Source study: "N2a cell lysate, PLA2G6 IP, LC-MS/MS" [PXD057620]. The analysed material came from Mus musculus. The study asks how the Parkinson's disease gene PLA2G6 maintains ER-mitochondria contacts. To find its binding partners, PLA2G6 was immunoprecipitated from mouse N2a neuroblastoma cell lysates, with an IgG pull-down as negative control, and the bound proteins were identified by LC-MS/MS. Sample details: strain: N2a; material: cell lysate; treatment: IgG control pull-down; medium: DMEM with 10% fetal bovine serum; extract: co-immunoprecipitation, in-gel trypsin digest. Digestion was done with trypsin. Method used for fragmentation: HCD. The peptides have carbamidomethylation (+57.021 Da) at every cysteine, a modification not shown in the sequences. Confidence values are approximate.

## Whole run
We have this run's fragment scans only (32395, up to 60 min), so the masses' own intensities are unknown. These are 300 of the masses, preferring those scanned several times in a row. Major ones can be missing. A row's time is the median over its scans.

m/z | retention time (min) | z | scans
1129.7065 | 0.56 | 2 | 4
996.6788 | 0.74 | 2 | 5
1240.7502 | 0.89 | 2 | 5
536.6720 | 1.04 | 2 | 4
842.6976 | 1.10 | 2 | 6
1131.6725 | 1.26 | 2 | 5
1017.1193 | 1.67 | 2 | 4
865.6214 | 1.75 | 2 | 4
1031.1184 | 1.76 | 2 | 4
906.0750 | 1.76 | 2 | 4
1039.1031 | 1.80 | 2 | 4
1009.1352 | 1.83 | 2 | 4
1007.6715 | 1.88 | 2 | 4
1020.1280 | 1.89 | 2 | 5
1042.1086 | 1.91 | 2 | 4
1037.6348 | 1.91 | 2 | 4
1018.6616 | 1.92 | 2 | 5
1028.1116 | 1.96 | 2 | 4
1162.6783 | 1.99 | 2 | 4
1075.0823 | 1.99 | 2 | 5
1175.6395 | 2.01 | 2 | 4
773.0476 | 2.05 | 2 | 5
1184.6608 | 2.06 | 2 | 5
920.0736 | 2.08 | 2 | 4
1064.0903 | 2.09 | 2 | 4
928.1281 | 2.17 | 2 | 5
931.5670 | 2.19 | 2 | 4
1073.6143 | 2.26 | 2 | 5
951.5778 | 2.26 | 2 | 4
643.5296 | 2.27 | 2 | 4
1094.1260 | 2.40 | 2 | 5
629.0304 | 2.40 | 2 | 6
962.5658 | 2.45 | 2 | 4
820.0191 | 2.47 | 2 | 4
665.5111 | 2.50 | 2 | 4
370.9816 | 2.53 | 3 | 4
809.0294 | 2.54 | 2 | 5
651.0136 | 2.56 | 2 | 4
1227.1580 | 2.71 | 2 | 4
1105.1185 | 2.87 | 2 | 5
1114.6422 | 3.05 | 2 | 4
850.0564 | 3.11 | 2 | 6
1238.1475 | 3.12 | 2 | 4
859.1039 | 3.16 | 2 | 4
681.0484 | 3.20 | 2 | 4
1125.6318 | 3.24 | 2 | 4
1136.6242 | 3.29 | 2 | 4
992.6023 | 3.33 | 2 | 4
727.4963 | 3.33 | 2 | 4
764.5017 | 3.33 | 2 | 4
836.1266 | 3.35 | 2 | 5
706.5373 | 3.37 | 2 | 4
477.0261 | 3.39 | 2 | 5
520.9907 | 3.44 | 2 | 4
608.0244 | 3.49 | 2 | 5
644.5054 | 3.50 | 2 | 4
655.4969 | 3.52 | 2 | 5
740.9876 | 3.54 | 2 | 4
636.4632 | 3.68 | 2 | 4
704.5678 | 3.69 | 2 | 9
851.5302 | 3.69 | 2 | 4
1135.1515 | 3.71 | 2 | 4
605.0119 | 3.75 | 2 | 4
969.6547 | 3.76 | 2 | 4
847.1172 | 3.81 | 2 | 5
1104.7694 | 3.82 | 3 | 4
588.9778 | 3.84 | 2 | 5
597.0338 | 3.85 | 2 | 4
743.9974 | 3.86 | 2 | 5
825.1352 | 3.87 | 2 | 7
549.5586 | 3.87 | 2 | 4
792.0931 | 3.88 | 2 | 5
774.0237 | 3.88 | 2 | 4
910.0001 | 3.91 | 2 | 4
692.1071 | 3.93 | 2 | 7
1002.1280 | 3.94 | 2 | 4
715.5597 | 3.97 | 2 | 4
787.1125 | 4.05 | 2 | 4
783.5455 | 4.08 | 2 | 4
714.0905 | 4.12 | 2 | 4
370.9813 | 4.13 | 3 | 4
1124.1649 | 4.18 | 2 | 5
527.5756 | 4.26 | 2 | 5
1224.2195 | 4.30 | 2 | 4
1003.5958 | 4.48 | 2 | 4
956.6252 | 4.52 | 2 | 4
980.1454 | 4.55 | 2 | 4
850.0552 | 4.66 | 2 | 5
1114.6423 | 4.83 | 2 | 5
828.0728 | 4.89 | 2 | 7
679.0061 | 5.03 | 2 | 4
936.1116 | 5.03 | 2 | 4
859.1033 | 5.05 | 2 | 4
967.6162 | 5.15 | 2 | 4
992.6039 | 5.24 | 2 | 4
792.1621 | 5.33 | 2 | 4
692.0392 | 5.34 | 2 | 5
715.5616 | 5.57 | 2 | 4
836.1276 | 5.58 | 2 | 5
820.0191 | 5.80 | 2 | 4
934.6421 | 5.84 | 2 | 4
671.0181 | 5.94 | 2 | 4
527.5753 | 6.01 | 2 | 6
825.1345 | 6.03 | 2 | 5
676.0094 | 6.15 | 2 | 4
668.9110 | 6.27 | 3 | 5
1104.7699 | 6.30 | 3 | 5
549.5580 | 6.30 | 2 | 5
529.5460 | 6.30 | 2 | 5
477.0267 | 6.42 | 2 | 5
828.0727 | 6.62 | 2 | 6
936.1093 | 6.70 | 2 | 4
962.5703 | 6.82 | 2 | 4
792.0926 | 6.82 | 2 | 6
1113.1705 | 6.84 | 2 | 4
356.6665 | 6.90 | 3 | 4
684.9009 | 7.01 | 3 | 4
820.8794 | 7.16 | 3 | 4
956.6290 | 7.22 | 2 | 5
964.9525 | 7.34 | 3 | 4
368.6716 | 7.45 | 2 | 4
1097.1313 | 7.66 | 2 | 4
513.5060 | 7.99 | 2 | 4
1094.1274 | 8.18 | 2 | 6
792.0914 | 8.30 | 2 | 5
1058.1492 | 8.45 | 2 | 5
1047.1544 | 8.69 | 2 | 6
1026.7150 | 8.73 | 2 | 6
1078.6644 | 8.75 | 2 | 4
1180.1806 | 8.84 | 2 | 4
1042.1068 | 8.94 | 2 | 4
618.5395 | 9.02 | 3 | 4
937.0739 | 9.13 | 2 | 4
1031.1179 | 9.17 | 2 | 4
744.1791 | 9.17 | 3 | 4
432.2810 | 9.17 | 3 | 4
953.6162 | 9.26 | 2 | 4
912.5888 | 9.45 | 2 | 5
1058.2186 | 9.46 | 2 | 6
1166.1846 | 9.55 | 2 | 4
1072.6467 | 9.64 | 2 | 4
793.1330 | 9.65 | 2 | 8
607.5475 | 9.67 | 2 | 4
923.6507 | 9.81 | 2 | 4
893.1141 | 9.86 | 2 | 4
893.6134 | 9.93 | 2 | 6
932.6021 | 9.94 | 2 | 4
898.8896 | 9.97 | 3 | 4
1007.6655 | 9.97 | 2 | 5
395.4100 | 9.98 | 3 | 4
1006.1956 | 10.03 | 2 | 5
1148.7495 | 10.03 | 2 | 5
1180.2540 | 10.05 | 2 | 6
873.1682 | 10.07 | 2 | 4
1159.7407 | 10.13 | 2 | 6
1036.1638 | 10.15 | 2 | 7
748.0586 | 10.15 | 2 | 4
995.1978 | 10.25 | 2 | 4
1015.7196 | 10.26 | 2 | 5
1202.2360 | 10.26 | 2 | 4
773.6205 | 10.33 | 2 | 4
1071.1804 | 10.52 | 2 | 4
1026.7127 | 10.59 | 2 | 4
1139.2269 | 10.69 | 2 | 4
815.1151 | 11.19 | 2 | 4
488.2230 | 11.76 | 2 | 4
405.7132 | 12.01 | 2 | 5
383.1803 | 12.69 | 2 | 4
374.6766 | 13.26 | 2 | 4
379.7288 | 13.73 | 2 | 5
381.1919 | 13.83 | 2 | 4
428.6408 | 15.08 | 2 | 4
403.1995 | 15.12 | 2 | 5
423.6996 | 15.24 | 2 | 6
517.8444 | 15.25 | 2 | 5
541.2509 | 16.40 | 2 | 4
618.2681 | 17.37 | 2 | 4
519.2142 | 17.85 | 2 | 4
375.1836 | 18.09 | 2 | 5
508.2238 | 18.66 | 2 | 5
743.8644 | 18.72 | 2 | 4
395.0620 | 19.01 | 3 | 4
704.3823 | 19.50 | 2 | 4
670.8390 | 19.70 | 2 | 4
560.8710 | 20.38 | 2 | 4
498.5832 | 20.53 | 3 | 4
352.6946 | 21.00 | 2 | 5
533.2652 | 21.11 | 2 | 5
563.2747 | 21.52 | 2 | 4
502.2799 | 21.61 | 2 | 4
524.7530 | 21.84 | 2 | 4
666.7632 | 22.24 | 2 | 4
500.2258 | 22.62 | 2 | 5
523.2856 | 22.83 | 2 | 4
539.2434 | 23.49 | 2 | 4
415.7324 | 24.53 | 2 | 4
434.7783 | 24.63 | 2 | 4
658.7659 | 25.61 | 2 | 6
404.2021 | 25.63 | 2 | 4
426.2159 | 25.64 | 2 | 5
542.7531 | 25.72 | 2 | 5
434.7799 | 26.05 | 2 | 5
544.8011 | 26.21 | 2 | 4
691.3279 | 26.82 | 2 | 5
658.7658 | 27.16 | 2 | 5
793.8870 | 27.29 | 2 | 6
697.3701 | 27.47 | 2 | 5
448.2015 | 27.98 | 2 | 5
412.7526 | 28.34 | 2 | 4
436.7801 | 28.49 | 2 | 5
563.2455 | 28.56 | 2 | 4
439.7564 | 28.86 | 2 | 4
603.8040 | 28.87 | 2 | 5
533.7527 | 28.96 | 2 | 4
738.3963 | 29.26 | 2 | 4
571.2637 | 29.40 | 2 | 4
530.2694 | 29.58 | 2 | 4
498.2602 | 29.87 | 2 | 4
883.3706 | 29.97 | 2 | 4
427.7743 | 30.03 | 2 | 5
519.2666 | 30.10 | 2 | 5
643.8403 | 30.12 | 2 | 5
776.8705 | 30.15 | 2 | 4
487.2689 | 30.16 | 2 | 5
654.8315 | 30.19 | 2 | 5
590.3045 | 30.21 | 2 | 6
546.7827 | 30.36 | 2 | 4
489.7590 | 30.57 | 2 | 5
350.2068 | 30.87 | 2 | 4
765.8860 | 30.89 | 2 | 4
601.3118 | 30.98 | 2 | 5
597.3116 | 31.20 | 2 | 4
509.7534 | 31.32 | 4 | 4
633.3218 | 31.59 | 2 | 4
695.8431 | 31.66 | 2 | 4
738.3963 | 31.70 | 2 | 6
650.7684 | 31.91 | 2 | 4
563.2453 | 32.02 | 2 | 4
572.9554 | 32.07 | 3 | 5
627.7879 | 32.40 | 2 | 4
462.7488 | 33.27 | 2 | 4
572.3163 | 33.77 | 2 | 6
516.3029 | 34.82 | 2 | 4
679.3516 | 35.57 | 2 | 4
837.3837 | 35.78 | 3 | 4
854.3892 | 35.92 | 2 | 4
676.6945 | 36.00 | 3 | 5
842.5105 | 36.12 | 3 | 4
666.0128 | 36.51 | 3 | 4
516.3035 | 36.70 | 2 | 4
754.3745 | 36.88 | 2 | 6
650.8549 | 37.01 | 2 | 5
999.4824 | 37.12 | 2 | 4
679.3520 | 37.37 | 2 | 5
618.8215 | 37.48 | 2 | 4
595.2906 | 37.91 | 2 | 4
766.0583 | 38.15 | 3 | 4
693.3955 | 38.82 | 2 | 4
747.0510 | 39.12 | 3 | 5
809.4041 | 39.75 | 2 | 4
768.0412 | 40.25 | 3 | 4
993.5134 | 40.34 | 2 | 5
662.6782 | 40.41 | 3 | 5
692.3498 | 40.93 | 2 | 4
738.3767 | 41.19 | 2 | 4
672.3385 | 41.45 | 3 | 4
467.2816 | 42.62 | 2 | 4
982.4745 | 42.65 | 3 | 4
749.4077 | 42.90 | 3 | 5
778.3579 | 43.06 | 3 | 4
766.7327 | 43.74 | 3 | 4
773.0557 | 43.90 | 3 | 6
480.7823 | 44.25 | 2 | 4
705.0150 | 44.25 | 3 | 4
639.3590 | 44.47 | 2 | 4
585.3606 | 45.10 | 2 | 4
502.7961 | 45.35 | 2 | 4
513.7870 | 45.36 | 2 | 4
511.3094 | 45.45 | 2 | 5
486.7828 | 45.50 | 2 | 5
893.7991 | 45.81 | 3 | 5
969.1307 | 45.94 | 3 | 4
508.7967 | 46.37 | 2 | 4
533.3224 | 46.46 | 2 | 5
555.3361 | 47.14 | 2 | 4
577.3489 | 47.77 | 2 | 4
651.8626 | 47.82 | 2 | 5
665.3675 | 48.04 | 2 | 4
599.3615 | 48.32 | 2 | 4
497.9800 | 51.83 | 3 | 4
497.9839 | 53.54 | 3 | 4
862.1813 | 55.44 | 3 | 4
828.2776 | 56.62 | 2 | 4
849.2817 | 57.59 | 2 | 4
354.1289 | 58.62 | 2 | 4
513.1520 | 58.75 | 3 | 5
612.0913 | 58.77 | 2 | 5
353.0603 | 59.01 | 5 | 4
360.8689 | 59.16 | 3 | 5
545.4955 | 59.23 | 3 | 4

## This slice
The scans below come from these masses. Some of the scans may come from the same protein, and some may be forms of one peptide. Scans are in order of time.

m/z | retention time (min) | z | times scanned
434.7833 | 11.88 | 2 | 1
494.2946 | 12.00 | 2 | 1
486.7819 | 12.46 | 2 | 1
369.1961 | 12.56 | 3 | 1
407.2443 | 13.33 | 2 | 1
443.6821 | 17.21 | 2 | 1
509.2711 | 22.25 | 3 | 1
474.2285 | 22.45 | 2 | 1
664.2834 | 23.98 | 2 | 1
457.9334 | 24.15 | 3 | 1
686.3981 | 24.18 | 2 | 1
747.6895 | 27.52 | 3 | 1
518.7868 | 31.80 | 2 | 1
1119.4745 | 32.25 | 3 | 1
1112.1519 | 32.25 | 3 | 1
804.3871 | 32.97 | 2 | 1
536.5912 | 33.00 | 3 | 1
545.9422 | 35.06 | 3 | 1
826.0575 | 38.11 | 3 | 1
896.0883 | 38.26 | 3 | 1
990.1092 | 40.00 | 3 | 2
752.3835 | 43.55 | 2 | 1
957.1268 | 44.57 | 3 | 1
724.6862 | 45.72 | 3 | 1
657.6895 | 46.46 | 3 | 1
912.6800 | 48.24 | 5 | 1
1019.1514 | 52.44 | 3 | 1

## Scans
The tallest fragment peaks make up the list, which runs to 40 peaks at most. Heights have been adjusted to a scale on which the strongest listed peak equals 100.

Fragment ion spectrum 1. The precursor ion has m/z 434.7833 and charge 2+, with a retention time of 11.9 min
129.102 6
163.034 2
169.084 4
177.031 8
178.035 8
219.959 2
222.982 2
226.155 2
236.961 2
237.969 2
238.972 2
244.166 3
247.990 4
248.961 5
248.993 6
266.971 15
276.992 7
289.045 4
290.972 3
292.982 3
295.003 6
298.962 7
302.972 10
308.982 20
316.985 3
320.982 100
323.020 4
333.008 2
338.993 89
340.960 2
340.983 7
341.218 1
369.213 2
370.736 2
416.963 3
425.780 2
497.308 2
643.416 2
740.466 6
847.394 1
What each peak is: 129.102 y1-H2O | 226.155 b2 | 244.166 y2 | 370.736 y7++ | 425.780 precursor-H2O++ | 497.308 b5 | 643.416 y6 | 740.466 y7
Best candidate: KPSALKPK, 0.90
Source protein: Microtubule-associated protein 1B (Map1b, P14873)

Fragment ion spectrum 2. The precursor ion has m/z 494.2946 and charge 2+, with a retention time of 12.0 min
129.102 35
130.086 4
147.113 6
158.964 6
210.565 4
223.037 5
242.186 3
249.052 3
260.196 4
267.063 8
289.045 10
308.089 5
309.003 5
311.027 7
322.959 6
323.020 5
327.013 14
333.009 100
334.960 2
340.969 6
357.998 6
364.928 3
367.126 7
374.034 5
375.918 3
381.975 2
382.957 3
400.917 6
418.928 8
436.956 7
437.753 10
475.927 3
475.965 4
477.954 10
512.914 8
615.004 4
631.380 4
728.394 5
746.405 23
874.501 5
What each peak is: 129.102 y1-H2O | 130.086 y1-NH3 | 147.113 y1 | 242.186 b2 | 260.196 y2 | 437.753 y7++ | 631.380 y5 | 728.394 b6 | 746.405 y6 | 874.501 y7
Best candidate: IKDKNELK, 0.99
Source protein: Unconventional myosin-Ib (Myo1b, P46735)

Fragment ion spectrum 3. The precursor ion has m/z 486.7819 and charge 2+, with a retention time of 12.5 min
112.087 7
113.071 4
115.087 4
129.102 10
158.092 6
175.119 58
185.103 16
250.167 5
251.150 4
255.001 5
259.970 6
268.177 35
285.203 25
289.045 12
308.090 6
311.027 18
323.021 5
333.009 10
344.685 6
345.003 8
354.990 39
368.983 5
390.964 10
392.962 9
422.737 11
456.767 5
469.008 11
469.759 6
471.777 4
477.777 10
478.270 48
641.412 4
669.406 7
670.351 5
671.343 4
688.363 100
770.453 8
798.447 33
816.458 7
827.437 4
What each peak is: 112.087 imm(R-NH3) | 158.092 y1-NH3 | 175.119 y1 | 268.177 b2-NH3 | 285.203 b2 | 344.685 y6++ | 422.737 y7++ | 477.777 precursor-H2O++ | 478.270 precursor-NH3++ | 641.412 a6 | 669.406 b6 | 670.351 y6-H2O | 671.343 y6-NH3 | 688.363 y6 | 770.453 a7 | 798.447 b7 | 827.437 y7-NH3
Best candidate: KRALEAER, 0.70

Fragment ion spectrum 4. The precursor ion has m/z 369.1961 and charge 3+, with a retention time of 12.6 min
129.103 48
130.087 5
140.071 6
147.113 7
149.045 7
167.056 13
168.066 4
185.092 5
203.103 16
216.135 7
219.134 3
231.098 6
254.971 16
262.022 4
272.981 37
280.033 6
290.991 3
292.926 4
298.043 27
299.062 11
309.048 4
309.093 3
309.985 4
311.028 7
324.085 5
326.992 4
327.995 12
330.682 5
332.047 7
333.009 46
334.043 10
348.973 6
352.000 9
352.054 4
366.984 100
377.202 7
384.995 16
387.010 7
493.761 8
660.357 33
What each peak is: 129.103 y1-H2O | 130.087 y1-NH3 | 147.113 y1 | 203.103 a2 | 231.098 b2 | 330.682 y6++ | 377.202 y3 | 493.761 y9-H2O++ | 660.357 y6
Best candidate: TESKPSVTEK, 0.90
Source protein: Microtubule-associated protein 1B (Map1b, P14873)

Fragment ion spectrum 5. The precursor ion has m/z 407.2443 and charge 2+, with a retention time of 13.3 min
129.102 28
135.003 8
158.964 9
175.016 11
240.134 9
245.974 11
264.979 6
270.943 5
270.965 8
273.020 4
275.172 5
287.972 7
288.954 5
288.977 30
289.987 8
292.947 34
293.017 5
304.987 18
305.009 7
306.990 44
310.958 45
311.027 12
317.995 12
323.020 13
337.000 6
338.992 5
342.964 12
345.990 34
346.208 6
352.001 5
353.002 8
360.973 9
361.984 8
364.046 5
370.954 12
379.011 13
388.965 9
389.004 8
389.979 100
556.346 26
What each peak is: 129.102 y1-H2O | 240.134 b2-H2O | 275.172 y3 | 346.208 y4 | 556.346 y6
Best candidate: KEPLAAGK, 0.90
Source protein: Microtubule-associated protein 1B (Map1b, P14873)

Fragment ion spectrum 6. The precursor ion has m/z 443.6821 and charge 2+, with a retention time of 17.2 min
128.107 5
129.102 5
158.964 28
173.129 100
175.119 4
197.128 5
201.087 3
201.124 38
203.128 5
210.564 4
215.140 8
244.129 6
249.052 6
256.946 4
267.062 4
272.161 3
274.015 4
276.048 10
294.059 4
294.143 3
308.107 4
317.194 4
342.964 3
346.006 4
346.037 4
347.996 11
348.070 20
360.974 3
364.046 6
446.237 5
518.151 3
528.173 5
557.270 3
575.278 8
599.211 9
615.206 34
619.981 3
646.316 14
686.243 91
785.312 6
What each peak is: 173.129 a2 | 201.124 b2 | 272.161 b3 | 518.151 y4 | 615.206 y5 | 686.243 y6 | 785.312 y7
Best candidate: TVAPTECS with a sodium ion in place of a proton (+21.982 Da) (unlocalised), 0.90
Source protein: IgL2 (IGLC2, A0A4E9FSP6)

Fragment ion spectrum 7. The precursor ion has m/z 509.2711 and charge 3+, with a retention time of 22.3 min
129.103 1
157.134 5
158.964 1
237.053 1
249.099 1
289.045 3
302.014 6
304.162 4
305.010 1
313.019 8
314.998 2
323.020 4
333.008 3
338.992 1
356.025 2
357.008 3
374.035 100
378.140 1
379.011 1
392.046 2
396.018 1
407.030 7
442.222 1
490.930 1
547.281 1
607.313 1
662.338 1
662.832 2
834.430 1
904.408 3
What each peak is: 157.134 a2 | 304.162 y2 | 547.281 y4 | 607.313 y10++ | 662.338 y11-H2O++ | 662.832 y11-NH3++ | 834.430 y7
Best candidate: AIQHEISSLKDER, 0.90
Source protein: Isoform PLEC-1E,2A of Plectin (Plec, Q9QXS1-11)

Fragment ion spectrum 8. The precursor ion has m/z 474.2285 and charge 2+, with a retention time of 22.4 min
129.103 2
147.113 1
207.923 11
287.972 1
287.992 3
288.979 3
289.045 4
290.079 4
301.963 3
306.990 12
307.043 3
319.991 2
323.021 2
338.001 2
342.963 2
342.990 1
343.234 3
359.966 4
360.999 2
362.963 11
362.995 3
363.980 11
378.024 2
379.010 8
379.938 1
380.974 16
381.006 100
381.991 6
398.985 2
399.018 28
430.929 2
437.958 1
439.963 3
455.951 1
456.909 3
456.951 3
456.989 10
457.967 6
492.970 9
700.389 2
What each peak is: 129.103 y1-H2O | 147.113 y1 | 343.234 y3 | 700.389 y6
Best candidate: SCEIDPVK, 0.90
Source protein: Ras GTPase-activating protein 3 (Rasa3, Q60790) (or a close relative)

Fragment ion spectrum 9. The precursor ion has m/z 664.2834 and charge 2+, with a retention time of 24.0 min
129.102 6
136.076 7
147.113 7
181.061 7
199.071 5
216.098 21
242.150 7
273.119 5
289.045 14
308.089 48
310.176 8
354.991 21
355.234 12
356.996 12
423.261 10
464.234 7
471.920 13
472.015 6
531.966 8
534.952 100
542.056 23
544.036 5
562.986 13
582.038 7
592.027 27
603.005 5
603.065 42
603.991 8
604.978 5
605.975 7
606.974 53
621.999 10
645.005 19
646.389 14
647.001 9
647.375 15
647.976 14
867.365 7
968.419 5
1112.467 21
What each peak is: 129.102 y1-H2O | 147.113 y1 | 199.071 b2-NH3 | 216.098 b2 | 273.119 b3 | 464.234 y3 | 867.365 y7 | 968.419 y8 | 1112.467 y10
Best candidate: SQGSTSNSDWMK, 0.90
Source protein: Microtubule-associated protein 1B (Map1b, P14873)

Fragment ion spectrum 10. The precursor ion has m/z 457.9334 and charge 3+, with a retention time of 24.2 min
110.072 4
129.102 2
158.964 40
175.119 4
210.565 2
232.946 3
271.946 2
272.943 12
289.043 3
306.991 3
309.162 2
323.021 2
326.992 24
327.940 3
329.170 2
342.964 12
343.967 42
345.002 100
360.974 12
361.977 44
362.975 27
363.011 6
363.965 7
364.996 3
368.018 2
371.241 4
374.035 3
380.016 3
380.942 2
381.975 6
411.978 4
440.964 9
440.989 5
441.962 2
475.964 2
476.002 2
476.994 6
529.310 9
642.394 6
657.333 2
What each peak is: 110.072 imm(H) | 175.119 y1 | 309.162 b5++ | 371.241 y3 | 529.310 y5 | 642.394 y6
Best candidate: IQHHTLLASPVR, 0.90
Source protein: Alpha-2-macroglobulin (A2M, Q7SIH1, Bos taurus), a common contaminant

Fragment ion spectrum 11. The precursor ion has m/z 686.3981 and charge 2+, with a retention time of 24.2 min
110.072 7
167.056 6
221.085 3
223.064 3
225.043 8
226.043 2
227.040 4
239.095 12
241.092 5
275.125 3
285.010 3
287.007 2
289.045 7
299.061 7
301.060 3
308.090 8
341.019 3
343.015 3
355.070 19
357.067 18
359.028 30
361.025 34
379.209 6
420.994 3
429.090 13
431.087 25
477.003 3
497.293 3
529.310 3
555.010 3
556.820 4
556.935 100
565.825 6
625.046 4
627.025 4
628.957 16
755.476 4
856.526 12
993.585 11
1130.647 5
What each peak is: 110.072 imm(H) | 379.209 b3 | 497.293 y9++ | 529.310 y5 | 556.820 y10-H2O++ | 565.825 y10++ | 755.476 y7 | 856.526 y8 | 993.585 y9 | 1130.647 y10
Best candidate: IQHHTLLASPVR, 0.90
Source protein: Alpha-2-macroglobulin (A2M, Q7SIH1, Bos taurus), a common contaminant

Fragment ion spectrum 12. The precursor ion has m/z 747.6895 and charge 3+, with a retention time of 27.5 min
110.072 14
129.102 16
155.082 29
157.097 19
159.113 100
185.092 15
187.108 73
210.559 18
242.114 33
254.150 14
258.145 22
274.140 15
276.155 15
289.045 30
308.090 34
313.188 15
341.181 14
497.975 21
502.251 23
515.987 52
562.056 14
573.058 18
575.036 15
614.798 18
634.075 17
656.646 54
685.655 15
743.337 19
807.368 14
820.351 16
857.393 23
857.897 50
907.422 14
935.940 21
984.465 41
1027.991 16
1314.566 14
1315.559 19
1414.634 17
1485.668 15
What each peak is: 110.072 imm(H) | 129.102 y1-H2O | 155.082 int(PG) | 157.097 int(GV) | 159.113 a2 | 185.092 int(SP) | 187.108 b2 | 242.114 int(SPG) | 254.150 int(PGV) | 258.145 y2-H2O | 274.140 b3 | 276.155 y2 | 341.181 int(VSPG) | 502.251 y4 | 685.655 y19+++ | 807.368 y14++ | 820.351 y7 | 857.897 y15++ | 907.422 y16++ | 935.940 y17++ | 984.465 y18++ | 1314.566 y11 | 1315.559 y11 isotope
Best candidate: SVSPGVTQ[+0.9840]AVVEEHCASPEEK, 0.35; alternatively SVSPGVTQAVVEEHCASPEEK with an M+1 precursor, 0.10
The extra dalton could be deamidation or an isotope peak.
Source protein: Microtubule-associated protein 1B (Map1b, P14873), if the peptide is right

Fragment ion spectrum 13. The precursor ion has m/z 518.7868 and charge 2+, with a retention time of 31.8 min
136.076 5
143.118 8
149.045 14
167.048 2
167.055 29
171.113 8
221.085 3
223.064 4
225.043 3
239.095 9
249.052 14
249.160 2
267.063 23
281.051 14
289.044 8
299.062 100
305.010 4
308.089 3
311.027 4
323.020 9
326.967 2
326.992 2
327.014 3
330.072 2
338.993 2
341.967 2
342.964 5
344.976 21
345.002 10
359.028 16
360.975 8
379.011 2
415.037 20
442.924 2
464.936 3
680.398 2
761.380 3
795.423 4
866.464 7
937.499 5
What each peak is: 143.118 a2 | 171.113 b2 | 680.398 y6 | 795.423 y7 | 866.464 y8 | 937.499 y9
Best candidate: VAADTFTALK, 0.90
Source protein: Ras GTPase-activating-like protein IQGAP1 (Iqgap1, Q9JKF1)

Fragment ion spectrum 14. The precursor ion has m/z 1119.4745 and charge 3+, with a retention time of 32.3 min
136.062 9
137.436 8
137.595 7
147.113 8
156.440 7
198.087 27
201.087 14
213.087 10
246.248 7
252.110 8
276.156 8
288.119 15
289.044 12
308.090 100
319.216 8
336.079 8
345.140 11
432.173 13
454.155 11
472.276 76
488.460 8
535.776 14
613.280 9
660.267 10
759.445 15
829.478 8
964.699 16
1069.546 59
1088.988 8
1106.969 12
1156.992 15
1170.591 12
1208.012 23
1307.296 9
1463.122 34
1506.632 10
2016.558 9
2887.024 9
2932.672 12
What each peak is: 147.113 y1 | 198.087 b3-H2O | 201.087 int(AE) | 213.087 int(PD) | 276.156 y2 | 288.119 int(SAE) | 345.140 b4 | 432.173 b5 | 472.276 y4 | 613.280 int(PDEGIT) | 1069.546 y9 | 1156.992 y20++ | 1170.591 y10 | 1463.122 y26++ | 1506.632 y27++
Best candidate: GSAESPDEGITTTEGEGECEQTPEELEPVEK with a sodium ion in place of a proton (+21.982 Da); the site is not settled, 0.40
Source protein: Microtubule-associated protein 1B (Map1b, P14873), if the peptide is right

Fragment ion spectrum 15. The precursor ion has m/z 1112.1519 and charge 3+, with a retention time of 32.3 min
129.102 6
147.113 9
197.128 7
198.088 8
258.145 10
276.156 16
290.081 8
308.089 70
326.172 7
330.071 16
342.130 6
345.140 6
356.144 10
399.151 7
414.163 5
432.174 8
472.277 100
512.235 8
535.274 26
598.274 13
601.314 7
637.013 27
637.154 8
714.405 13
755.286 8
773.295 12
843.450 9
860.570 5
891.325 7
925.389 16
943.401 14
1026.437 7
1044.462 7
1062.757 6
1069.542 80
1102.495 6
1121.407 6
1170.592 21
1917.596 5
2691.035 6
What each peak is: 129.102 y1-H2O | 147.113 y1 | 197.128 int(PV) | 198.088 b3-H2O | 258.145 y2-H2O | 276.156 y2 | 290.081 int(EC) | 326.172 int(EPV) | 342.130 int(PDE) | 345.140 b4 | 356.144 int(PEE) | 399.151 int(PDEG) | 414.163 b5-H2O | 432.174 b5 | 472.277 y4 | 512.235 int(PDEGI) | 535.274 y9++ | 598.274 int(PEELE) | 601.314 y5 | 714.405 y6 | 755.286 b8-H2O | 773.295 b8 | 843.450 y7 | 925.389 b10-H2O | 943.401 b10 | 1026.437 b11-H2O | 1069.542 y9 | 1170.592 y10
Best candidate: GSAESPDEGITTTEGEGECEQTPEELEPVEK, 0.90
Source protein: Microtubule-associated protein 1B (Map1b, P14873)

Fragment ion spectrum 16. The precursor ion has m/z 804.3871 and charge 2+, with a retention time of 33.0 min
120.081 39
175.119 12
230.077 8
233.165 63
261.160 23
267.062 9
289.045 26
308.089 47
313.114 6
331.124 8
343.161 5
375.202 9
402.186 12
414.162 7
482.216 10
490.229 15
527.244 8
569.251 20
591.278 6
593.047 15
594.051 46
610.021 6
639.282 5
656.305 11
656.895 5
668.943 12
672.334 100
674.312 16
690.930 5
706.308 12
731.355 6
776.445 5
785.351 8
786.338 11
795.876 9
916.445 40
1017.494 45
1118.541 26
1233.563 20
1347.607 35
What each peak is: 120.081 imm(F) | 175.119 y1 | 230.077 int(ND) | 233.165 a2 | 261.160 b2 | 313.114 int(NDT-H2O) | 331.124 int(NDT) | 343.161 int(LND) | 375.202 b3 | 402.186 y6++ | 482.216 y3 | 490.229 b4 | 569.251 y4 | 591.278 b5 | 674.312 y11++ | 706.308 y5 | 785.351 y6-H2O | 786.338 y6-NH3 | 795.876 precursor-NH3++ | 916.445 y7 | 1017.494 y8 | 1118.541 y9 | 1233.563 y10 | 1347.607 y11
Best candidate: FLNDTTLPHSCFR, 0.99
Source protein: Unconventional myosin-Ib (Myo1b, P46735)

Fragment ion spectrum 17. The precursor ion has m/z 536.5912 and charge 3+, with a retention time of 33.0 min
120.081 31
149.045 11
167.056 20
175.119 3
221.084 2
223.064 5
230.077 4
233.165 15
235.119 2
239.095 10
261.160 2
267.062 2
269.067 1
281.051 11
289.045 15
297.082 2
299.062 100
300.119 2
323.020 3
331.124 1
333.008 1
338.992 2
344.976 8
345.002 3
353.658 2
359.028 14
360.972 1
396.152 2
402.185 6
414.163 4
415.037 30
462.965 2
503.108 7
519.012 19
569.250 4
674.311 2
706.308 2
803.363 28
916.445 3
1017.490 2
The same neutral mass as scan 16, in a different charge state and at about the same time. The peaks in common include scan 16's b2, y1, y4, y5, y6++, y7, y8 and y11++.
What each peak is: 120.081 imm(F) | 175.119 y1 | 233.165 a2 | 261.160 b2 | 331.124 int(NDT) | 353.658 y5++ | 402.185 y6++ | 569.250 y4 | 674.311 y11++ | 706.308 y5 | 803.363 y6 | 916.445 y7 | 1017.490 y8
Best candidate: FLNDTTLPHSCFR, 0.99
Source protein: Unconventional myosin-Ib (Myo1b, P46735)

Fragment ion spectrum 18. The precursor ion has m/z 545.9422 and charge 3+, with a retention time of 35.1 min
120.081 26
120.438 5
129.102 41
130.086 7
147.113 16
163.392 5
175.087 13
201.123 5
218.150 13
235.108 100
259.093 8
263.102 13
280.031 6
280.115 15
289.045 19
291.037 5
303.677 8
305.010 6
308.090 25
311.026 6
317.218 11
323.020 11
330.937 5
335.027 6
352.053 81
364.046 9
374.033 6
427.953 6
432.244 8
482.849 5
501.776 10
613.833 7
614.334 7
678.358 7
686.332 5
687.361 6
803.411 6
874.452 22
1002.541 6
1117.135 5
What each peak is: 120.081 imm(F) | 129.102 y1-H2O | 130.086 y1-NH3 | 147.113 y1 | 201.123 y2-NH3 | 218.150 y2 | 235.108 a2 | 259.093 int(EE) | 263.102 b2 | 317.218 y3 | 432.244 y4 | 501.776 y9++ | 613.833 y11-H2O++ | 614.334 y11-H2O++ isotope | 678.358 y12-H2O++ | 687.361 y12++ | 803.411 y7 | 874.452 y8 | 1002.541 y9
Best candidate: DFEELKAEEIDVAK, 0.99
Source protein: Microtubule-associated protein 1B (Map1b, P14873)

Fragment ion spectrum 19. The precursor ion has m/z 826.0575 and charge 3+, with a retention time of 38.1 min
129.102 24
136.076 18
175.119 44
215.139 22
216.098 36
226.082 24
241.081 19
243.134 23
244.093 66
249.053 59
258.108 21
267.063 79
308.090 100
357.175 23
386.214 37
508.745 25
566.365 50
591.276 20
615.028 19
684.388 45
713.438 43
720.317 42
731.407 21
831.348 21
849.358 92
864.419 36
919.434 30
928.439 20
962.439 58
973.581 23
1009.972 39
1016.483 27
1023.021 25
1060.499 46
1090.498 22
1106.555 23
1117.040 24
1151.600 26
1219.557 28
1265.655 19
What each peak is: 136.076 imm(Y) | 175.119 y1 | 216.098 a2 | 226.082 b2-H2O | 244.093 b2 | 357.175 b3 | 731.407 y6 | 864.419 y14++ | 919.434 y15-H2O++ | 928.439 y15++ | 1009.972 y16++ | 1060.499 y17++ | 1117.040 y18++
Best candidate: NELTYQMEQDHN[+0.9840]LQSVLQER, 0.45; alternatively NELTYQMEQDHNLQ[+0.9840]SVLQER, 0.25; alternatively NELTYQMEQ[+0.9840]DHNLQSVLQER, 0.15
Same sequence; the site is what is uncertain.
Source protein: ATP-dependent RNA helicase A (Dhx9, O70133)

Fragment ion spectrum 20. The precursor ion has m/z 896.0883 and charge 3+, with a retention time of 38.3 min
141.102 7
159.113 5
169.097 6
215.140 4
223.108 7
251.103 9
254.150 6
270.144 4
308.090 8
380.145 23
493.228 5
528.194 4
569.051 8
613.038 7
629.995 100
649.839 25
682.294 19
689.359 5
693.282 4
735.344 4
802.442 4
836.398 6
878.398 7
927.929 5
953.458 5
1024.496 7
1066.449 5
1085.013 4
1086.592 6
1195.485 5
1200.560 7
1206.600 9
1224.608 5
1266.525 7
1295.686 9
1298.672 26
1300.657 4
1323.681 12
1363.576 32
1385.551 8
What each peak is: nothing assigned
Best candidate: none found

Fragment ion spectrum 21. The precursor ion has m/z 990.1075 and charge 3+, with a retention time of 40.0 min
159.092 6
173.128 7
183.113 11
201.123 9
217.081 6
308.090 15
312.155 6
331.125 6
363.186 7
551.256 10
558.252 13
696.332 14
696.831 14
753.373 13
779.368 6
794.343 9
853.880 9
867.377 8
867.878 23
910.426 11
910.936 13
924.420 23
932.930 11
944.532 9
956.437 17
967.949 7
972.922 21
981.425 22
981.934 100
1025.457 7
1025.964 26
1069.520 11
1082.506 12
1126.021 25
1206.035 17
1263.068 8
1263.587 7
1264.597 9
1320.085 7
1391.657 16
What each peak is: nothing assigned
Best candidate: unassigned

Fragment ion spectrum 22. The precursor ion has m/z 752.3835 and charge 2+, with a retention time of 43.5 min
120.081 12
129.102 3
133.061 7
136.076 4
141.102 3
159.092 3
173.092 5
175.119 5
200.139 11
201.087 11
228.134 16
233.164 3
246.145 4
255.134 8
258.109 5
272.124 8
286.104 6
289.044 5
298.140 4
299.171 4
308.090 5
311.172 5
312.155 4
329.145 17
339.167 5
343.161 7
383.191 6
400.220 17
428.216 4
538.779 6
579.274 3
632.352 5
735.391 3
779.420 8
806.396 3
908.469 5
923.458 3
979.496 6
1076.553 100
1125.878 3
What each peak is: 120.081 imm(F) | 159.092 imm(W) | 173.092 a2 | 175.119 y1 | 201.087 b2 | 228.134 int(AGV) | 258.109 int(EAG) | 272.124 b3 | 298.140 int(PAE) | 329.145 b4 | 400.220 a5 | 428.216 b5 | 538.779 y9++ | 632.352 y5 | 779.420 y6 | 908.469 y7 | 979.496 y8 | 1076.553 y9
Best candidate: AEAGVPAEFGIWTR, 0.99
Source protein: a variant or close relative of Filamin-A (Flna, Q8BTM8)

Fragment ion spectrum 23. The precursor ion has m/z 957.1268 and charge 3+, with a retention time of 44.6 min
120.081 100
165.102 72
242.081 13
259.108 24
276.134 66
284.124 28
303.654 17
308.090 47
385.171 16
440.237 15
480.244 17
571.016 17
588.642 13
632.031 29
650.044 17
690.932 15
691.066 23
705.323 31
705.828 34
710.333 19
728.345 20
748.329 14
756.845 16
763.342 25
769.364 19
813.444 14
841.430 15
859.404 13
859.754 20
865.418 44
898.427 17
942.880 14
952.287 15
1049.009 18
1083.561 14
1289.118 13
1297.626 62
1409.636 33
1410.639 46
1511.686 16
What each peak is: 120.081 imm(F) | 259.108 b2-NH3 | 276.134 b2 | 284.124 int(PGE) | 440.237 y3 | 705.828 y12++ | 769.364 y6 | 865.418 y23+++ | 1049.009 y18++ | 1289.118 y23-NH3++ | 1297.626 y23++ | 1410.639 y12 | 1511.686 y13
Best candidate: FQPGETLTEILETPATN[+0.9840]EQEAEHQR, 0.55; alternatively FQPGETLTEILETPATNEQ[+0.9840]EAEHQR, 0.30
Same sequence; the site is what is uncertain.
Source protein: Ras GTPase-activating-like protein IQGAP1 (Iqgap1, Q9JKF1)

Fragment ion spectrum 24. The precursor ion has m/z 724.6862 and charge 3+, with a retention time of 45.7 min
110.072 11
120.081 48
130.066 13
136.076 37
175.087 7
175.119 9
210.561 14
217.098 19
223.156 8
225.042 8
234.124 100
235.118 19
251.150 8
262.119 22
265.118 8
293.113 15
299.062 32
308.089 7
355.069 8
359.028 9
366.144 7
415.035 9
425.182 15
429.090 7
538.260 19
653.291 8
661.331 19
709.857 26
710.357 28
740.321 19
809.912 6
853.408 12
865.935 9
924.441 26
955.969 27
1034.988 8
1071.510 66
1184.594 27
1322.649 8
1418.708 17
What each peak is: 110.072 imm(H) | 120.081 imm(F) | 136.076 imm(Y) | 175.119 y1 | 223.156 int(HI-CO) | 234.124 a2 | 235.118 int(PH) | 251.150 int(HI) | 262.119 b2 | 265.118 int(YE-CO) | 293.113 int(YE) | 425.182 b3 | 538.260 y4 | 653.291 y5 | 661.331 y11++ | 709.857 y12++ | 710.357 y12++ isotope | 740.321 y6 | 809.912 y14++ | 853.408 y7 | 924.441 y8 | 955.969 y16++ | 1071.510 y9 | 1184.594 y10 | 1418.708 y12
Best candidate: NFYELSPHIFALSDEAYR, 0.99
Source protein: Unconventional myosin-Ib (Myo1b, P46735)

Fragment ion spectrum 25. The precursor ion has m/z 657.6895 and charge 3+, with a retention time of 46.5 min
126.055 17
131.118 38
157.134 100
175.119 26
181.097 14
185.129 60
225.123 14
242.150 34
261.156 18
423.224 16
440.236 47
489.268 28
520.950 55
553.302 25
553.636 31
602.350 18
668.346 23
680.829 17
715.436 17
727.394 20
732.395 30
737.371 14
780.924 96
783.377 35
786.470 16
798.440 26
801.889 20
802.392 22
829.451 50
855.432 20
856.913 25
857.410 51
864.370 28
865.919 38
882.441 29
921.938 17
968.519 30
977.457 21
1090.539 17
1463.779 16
What each peak is: 157.134 a2 | 175.119 y1 | 185.129 b2 | 423.224 int(PPLD) | 553.302 y15+++ | 553.636 y15+++ isotope | 732.395 y13++ | 780.924 y14++ | 829.451 y15++ | 855.432 y7 | 968.519 y8 | 1463.779 y13
Best candidate: AIEPPPLDAVIEAEHTLR, 0.90
Source protein: a variant or close relative of ATP-dependent RNA helicase A (Dhx9, O70133)

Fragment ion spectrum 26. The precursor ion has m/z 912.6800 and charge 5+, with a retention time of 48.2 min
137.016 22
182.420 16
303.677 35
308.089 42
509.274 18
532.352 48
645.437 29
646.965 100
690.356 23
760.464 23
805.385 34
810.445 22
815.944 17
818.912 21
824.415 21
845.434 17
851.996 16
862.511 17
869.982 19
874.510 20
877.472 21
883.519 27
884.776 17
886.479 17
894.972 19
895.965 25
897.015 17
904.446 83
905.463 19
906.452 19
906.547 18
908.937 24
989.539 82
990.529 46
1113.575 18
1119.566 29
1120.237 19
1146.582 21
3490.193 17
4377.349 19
What each peak is: nothing assigned
Best candidate: no reliable match

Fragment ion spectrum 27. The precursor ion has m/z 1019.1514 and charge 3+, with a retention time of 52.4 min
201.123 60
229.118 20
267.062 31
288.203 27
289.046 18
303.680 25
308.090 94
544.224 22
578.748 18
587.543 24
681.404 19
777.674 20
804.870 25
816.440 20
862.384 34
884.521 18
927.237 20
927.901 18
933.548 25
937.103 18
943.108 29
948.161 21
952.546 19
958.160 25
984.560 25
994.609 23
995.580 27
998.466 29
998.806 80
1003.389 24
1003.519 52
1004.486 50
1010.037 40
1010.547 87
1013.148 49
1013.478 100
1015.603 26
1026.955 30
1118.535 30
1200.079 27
What each peak is: nothing assigned
Best candidate: no peptide assigned

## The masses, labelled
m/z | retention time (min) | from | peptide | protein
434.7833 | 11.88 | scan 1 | KPSALKPK | Map1b
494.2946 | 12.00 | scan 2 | IKDKNELK | Myo1b
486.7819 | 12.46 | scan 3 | KRALEAER (uncertain) | -
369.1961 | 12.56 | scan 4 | TESKPSVTEK | Map1b
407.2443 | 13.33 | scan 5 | KEPLAAGK | Map1b
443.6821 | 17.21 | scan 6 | TVAPTECS with a sodium ion in place of a proton (+21.982 Da); the site is not settled | IGLC2
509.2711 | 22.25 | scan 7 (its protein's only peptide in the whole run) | AIQHEISSLKDER | Plec (rests on one peptide)
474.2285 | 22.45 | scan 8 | SCEIDPVK | Rasa3 (or a close relative)
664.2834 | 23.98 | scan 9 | SQGSTSNSDWMK | Map1b
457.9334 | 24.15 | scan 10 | IQHHTLLASPVR | A2M of Bos taurus, a contaminant
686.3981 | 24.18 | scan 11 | IQHHTLLASPVR | A2M of Bos taurus, a contaminant
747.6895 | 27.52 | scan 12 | SVSPGVTQ[+0.9840]AVVEEHCASPEEK (only a guess) | Map1b, if the peptide is right
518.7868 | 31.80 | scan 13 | VAADTFTALK | Iqgap1
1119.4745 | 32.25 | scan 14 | GSAESPDEGITTTEGEGECEQTPEELEPVEK, carrying a sodium ion in place of a proton (+21.982 Da) at an undetermined site (only a guess) | Map1b, if the peptide is right
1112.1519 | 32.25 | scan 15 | GSAESPDEGITTTEGEGECEQTPEELEPVEK | Map1b
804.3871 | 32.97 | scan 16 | FLNDTTLPHSCFR | Myo1b
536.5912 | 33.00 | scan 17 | FLNDTTLPHSCFR | Myo1b
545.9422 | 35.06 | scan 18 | DFEELKAEEIDVAK | Map1b
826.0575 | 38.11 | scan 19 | NELTYQMEQDHN[+0.9840]LQSVLQER (site uncertain) | Dhx9
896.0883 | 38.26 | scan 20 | not assigned | -
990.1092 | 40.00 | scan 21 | not assigned | -
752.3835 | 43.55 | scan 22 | AEAGVPAEFGIWTR | a variant or close relative of Flna
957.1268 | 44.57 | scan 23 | FQPGETLTEILETPATN[+0.9840]EQEAEHQR (site uncertain) | Iqgap1
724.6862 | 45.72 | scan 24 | NFYELSPHIFALSDEAYR | Myo1b
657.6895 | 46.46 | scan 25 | AIEPPPLDAVIEAEHTLR | a variant or close relative of Dhx9
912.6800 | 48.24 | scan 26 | not assigned | -
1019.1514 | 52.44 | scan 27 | not assigned | -

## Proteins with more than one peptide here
- Scans 1, 4, 5, 9, 15 and 18: 6 peptides of Microtubule-associated protein 1B (Map1b, P14873). These scans cover residues 336-347, 596-605, 748-755, 765-772, 836-849 and 884-914 of its 2464 residues. Scans 12 and 14 may belong here too.
- Scans 2, 16, 17 and 24: 3 peptides of Unconventional myosin-Ib (Myo1b, P46735). These scans cover residues 76-93, 300-307 and 499-511 of its 1107 residues.
- Scans 13 and 23: 2 peptides of Ras GTPase-activating-like protein IQGAP1 (Iqgap1, Q9JKF1). These scans cover residues 232-241 and 1398-1422 of its 1657 residues.
- Scans 19 and 25: 2 peptides of ATP-dependent RNA helicase A (Dhx9, O70133) or of its close relatives.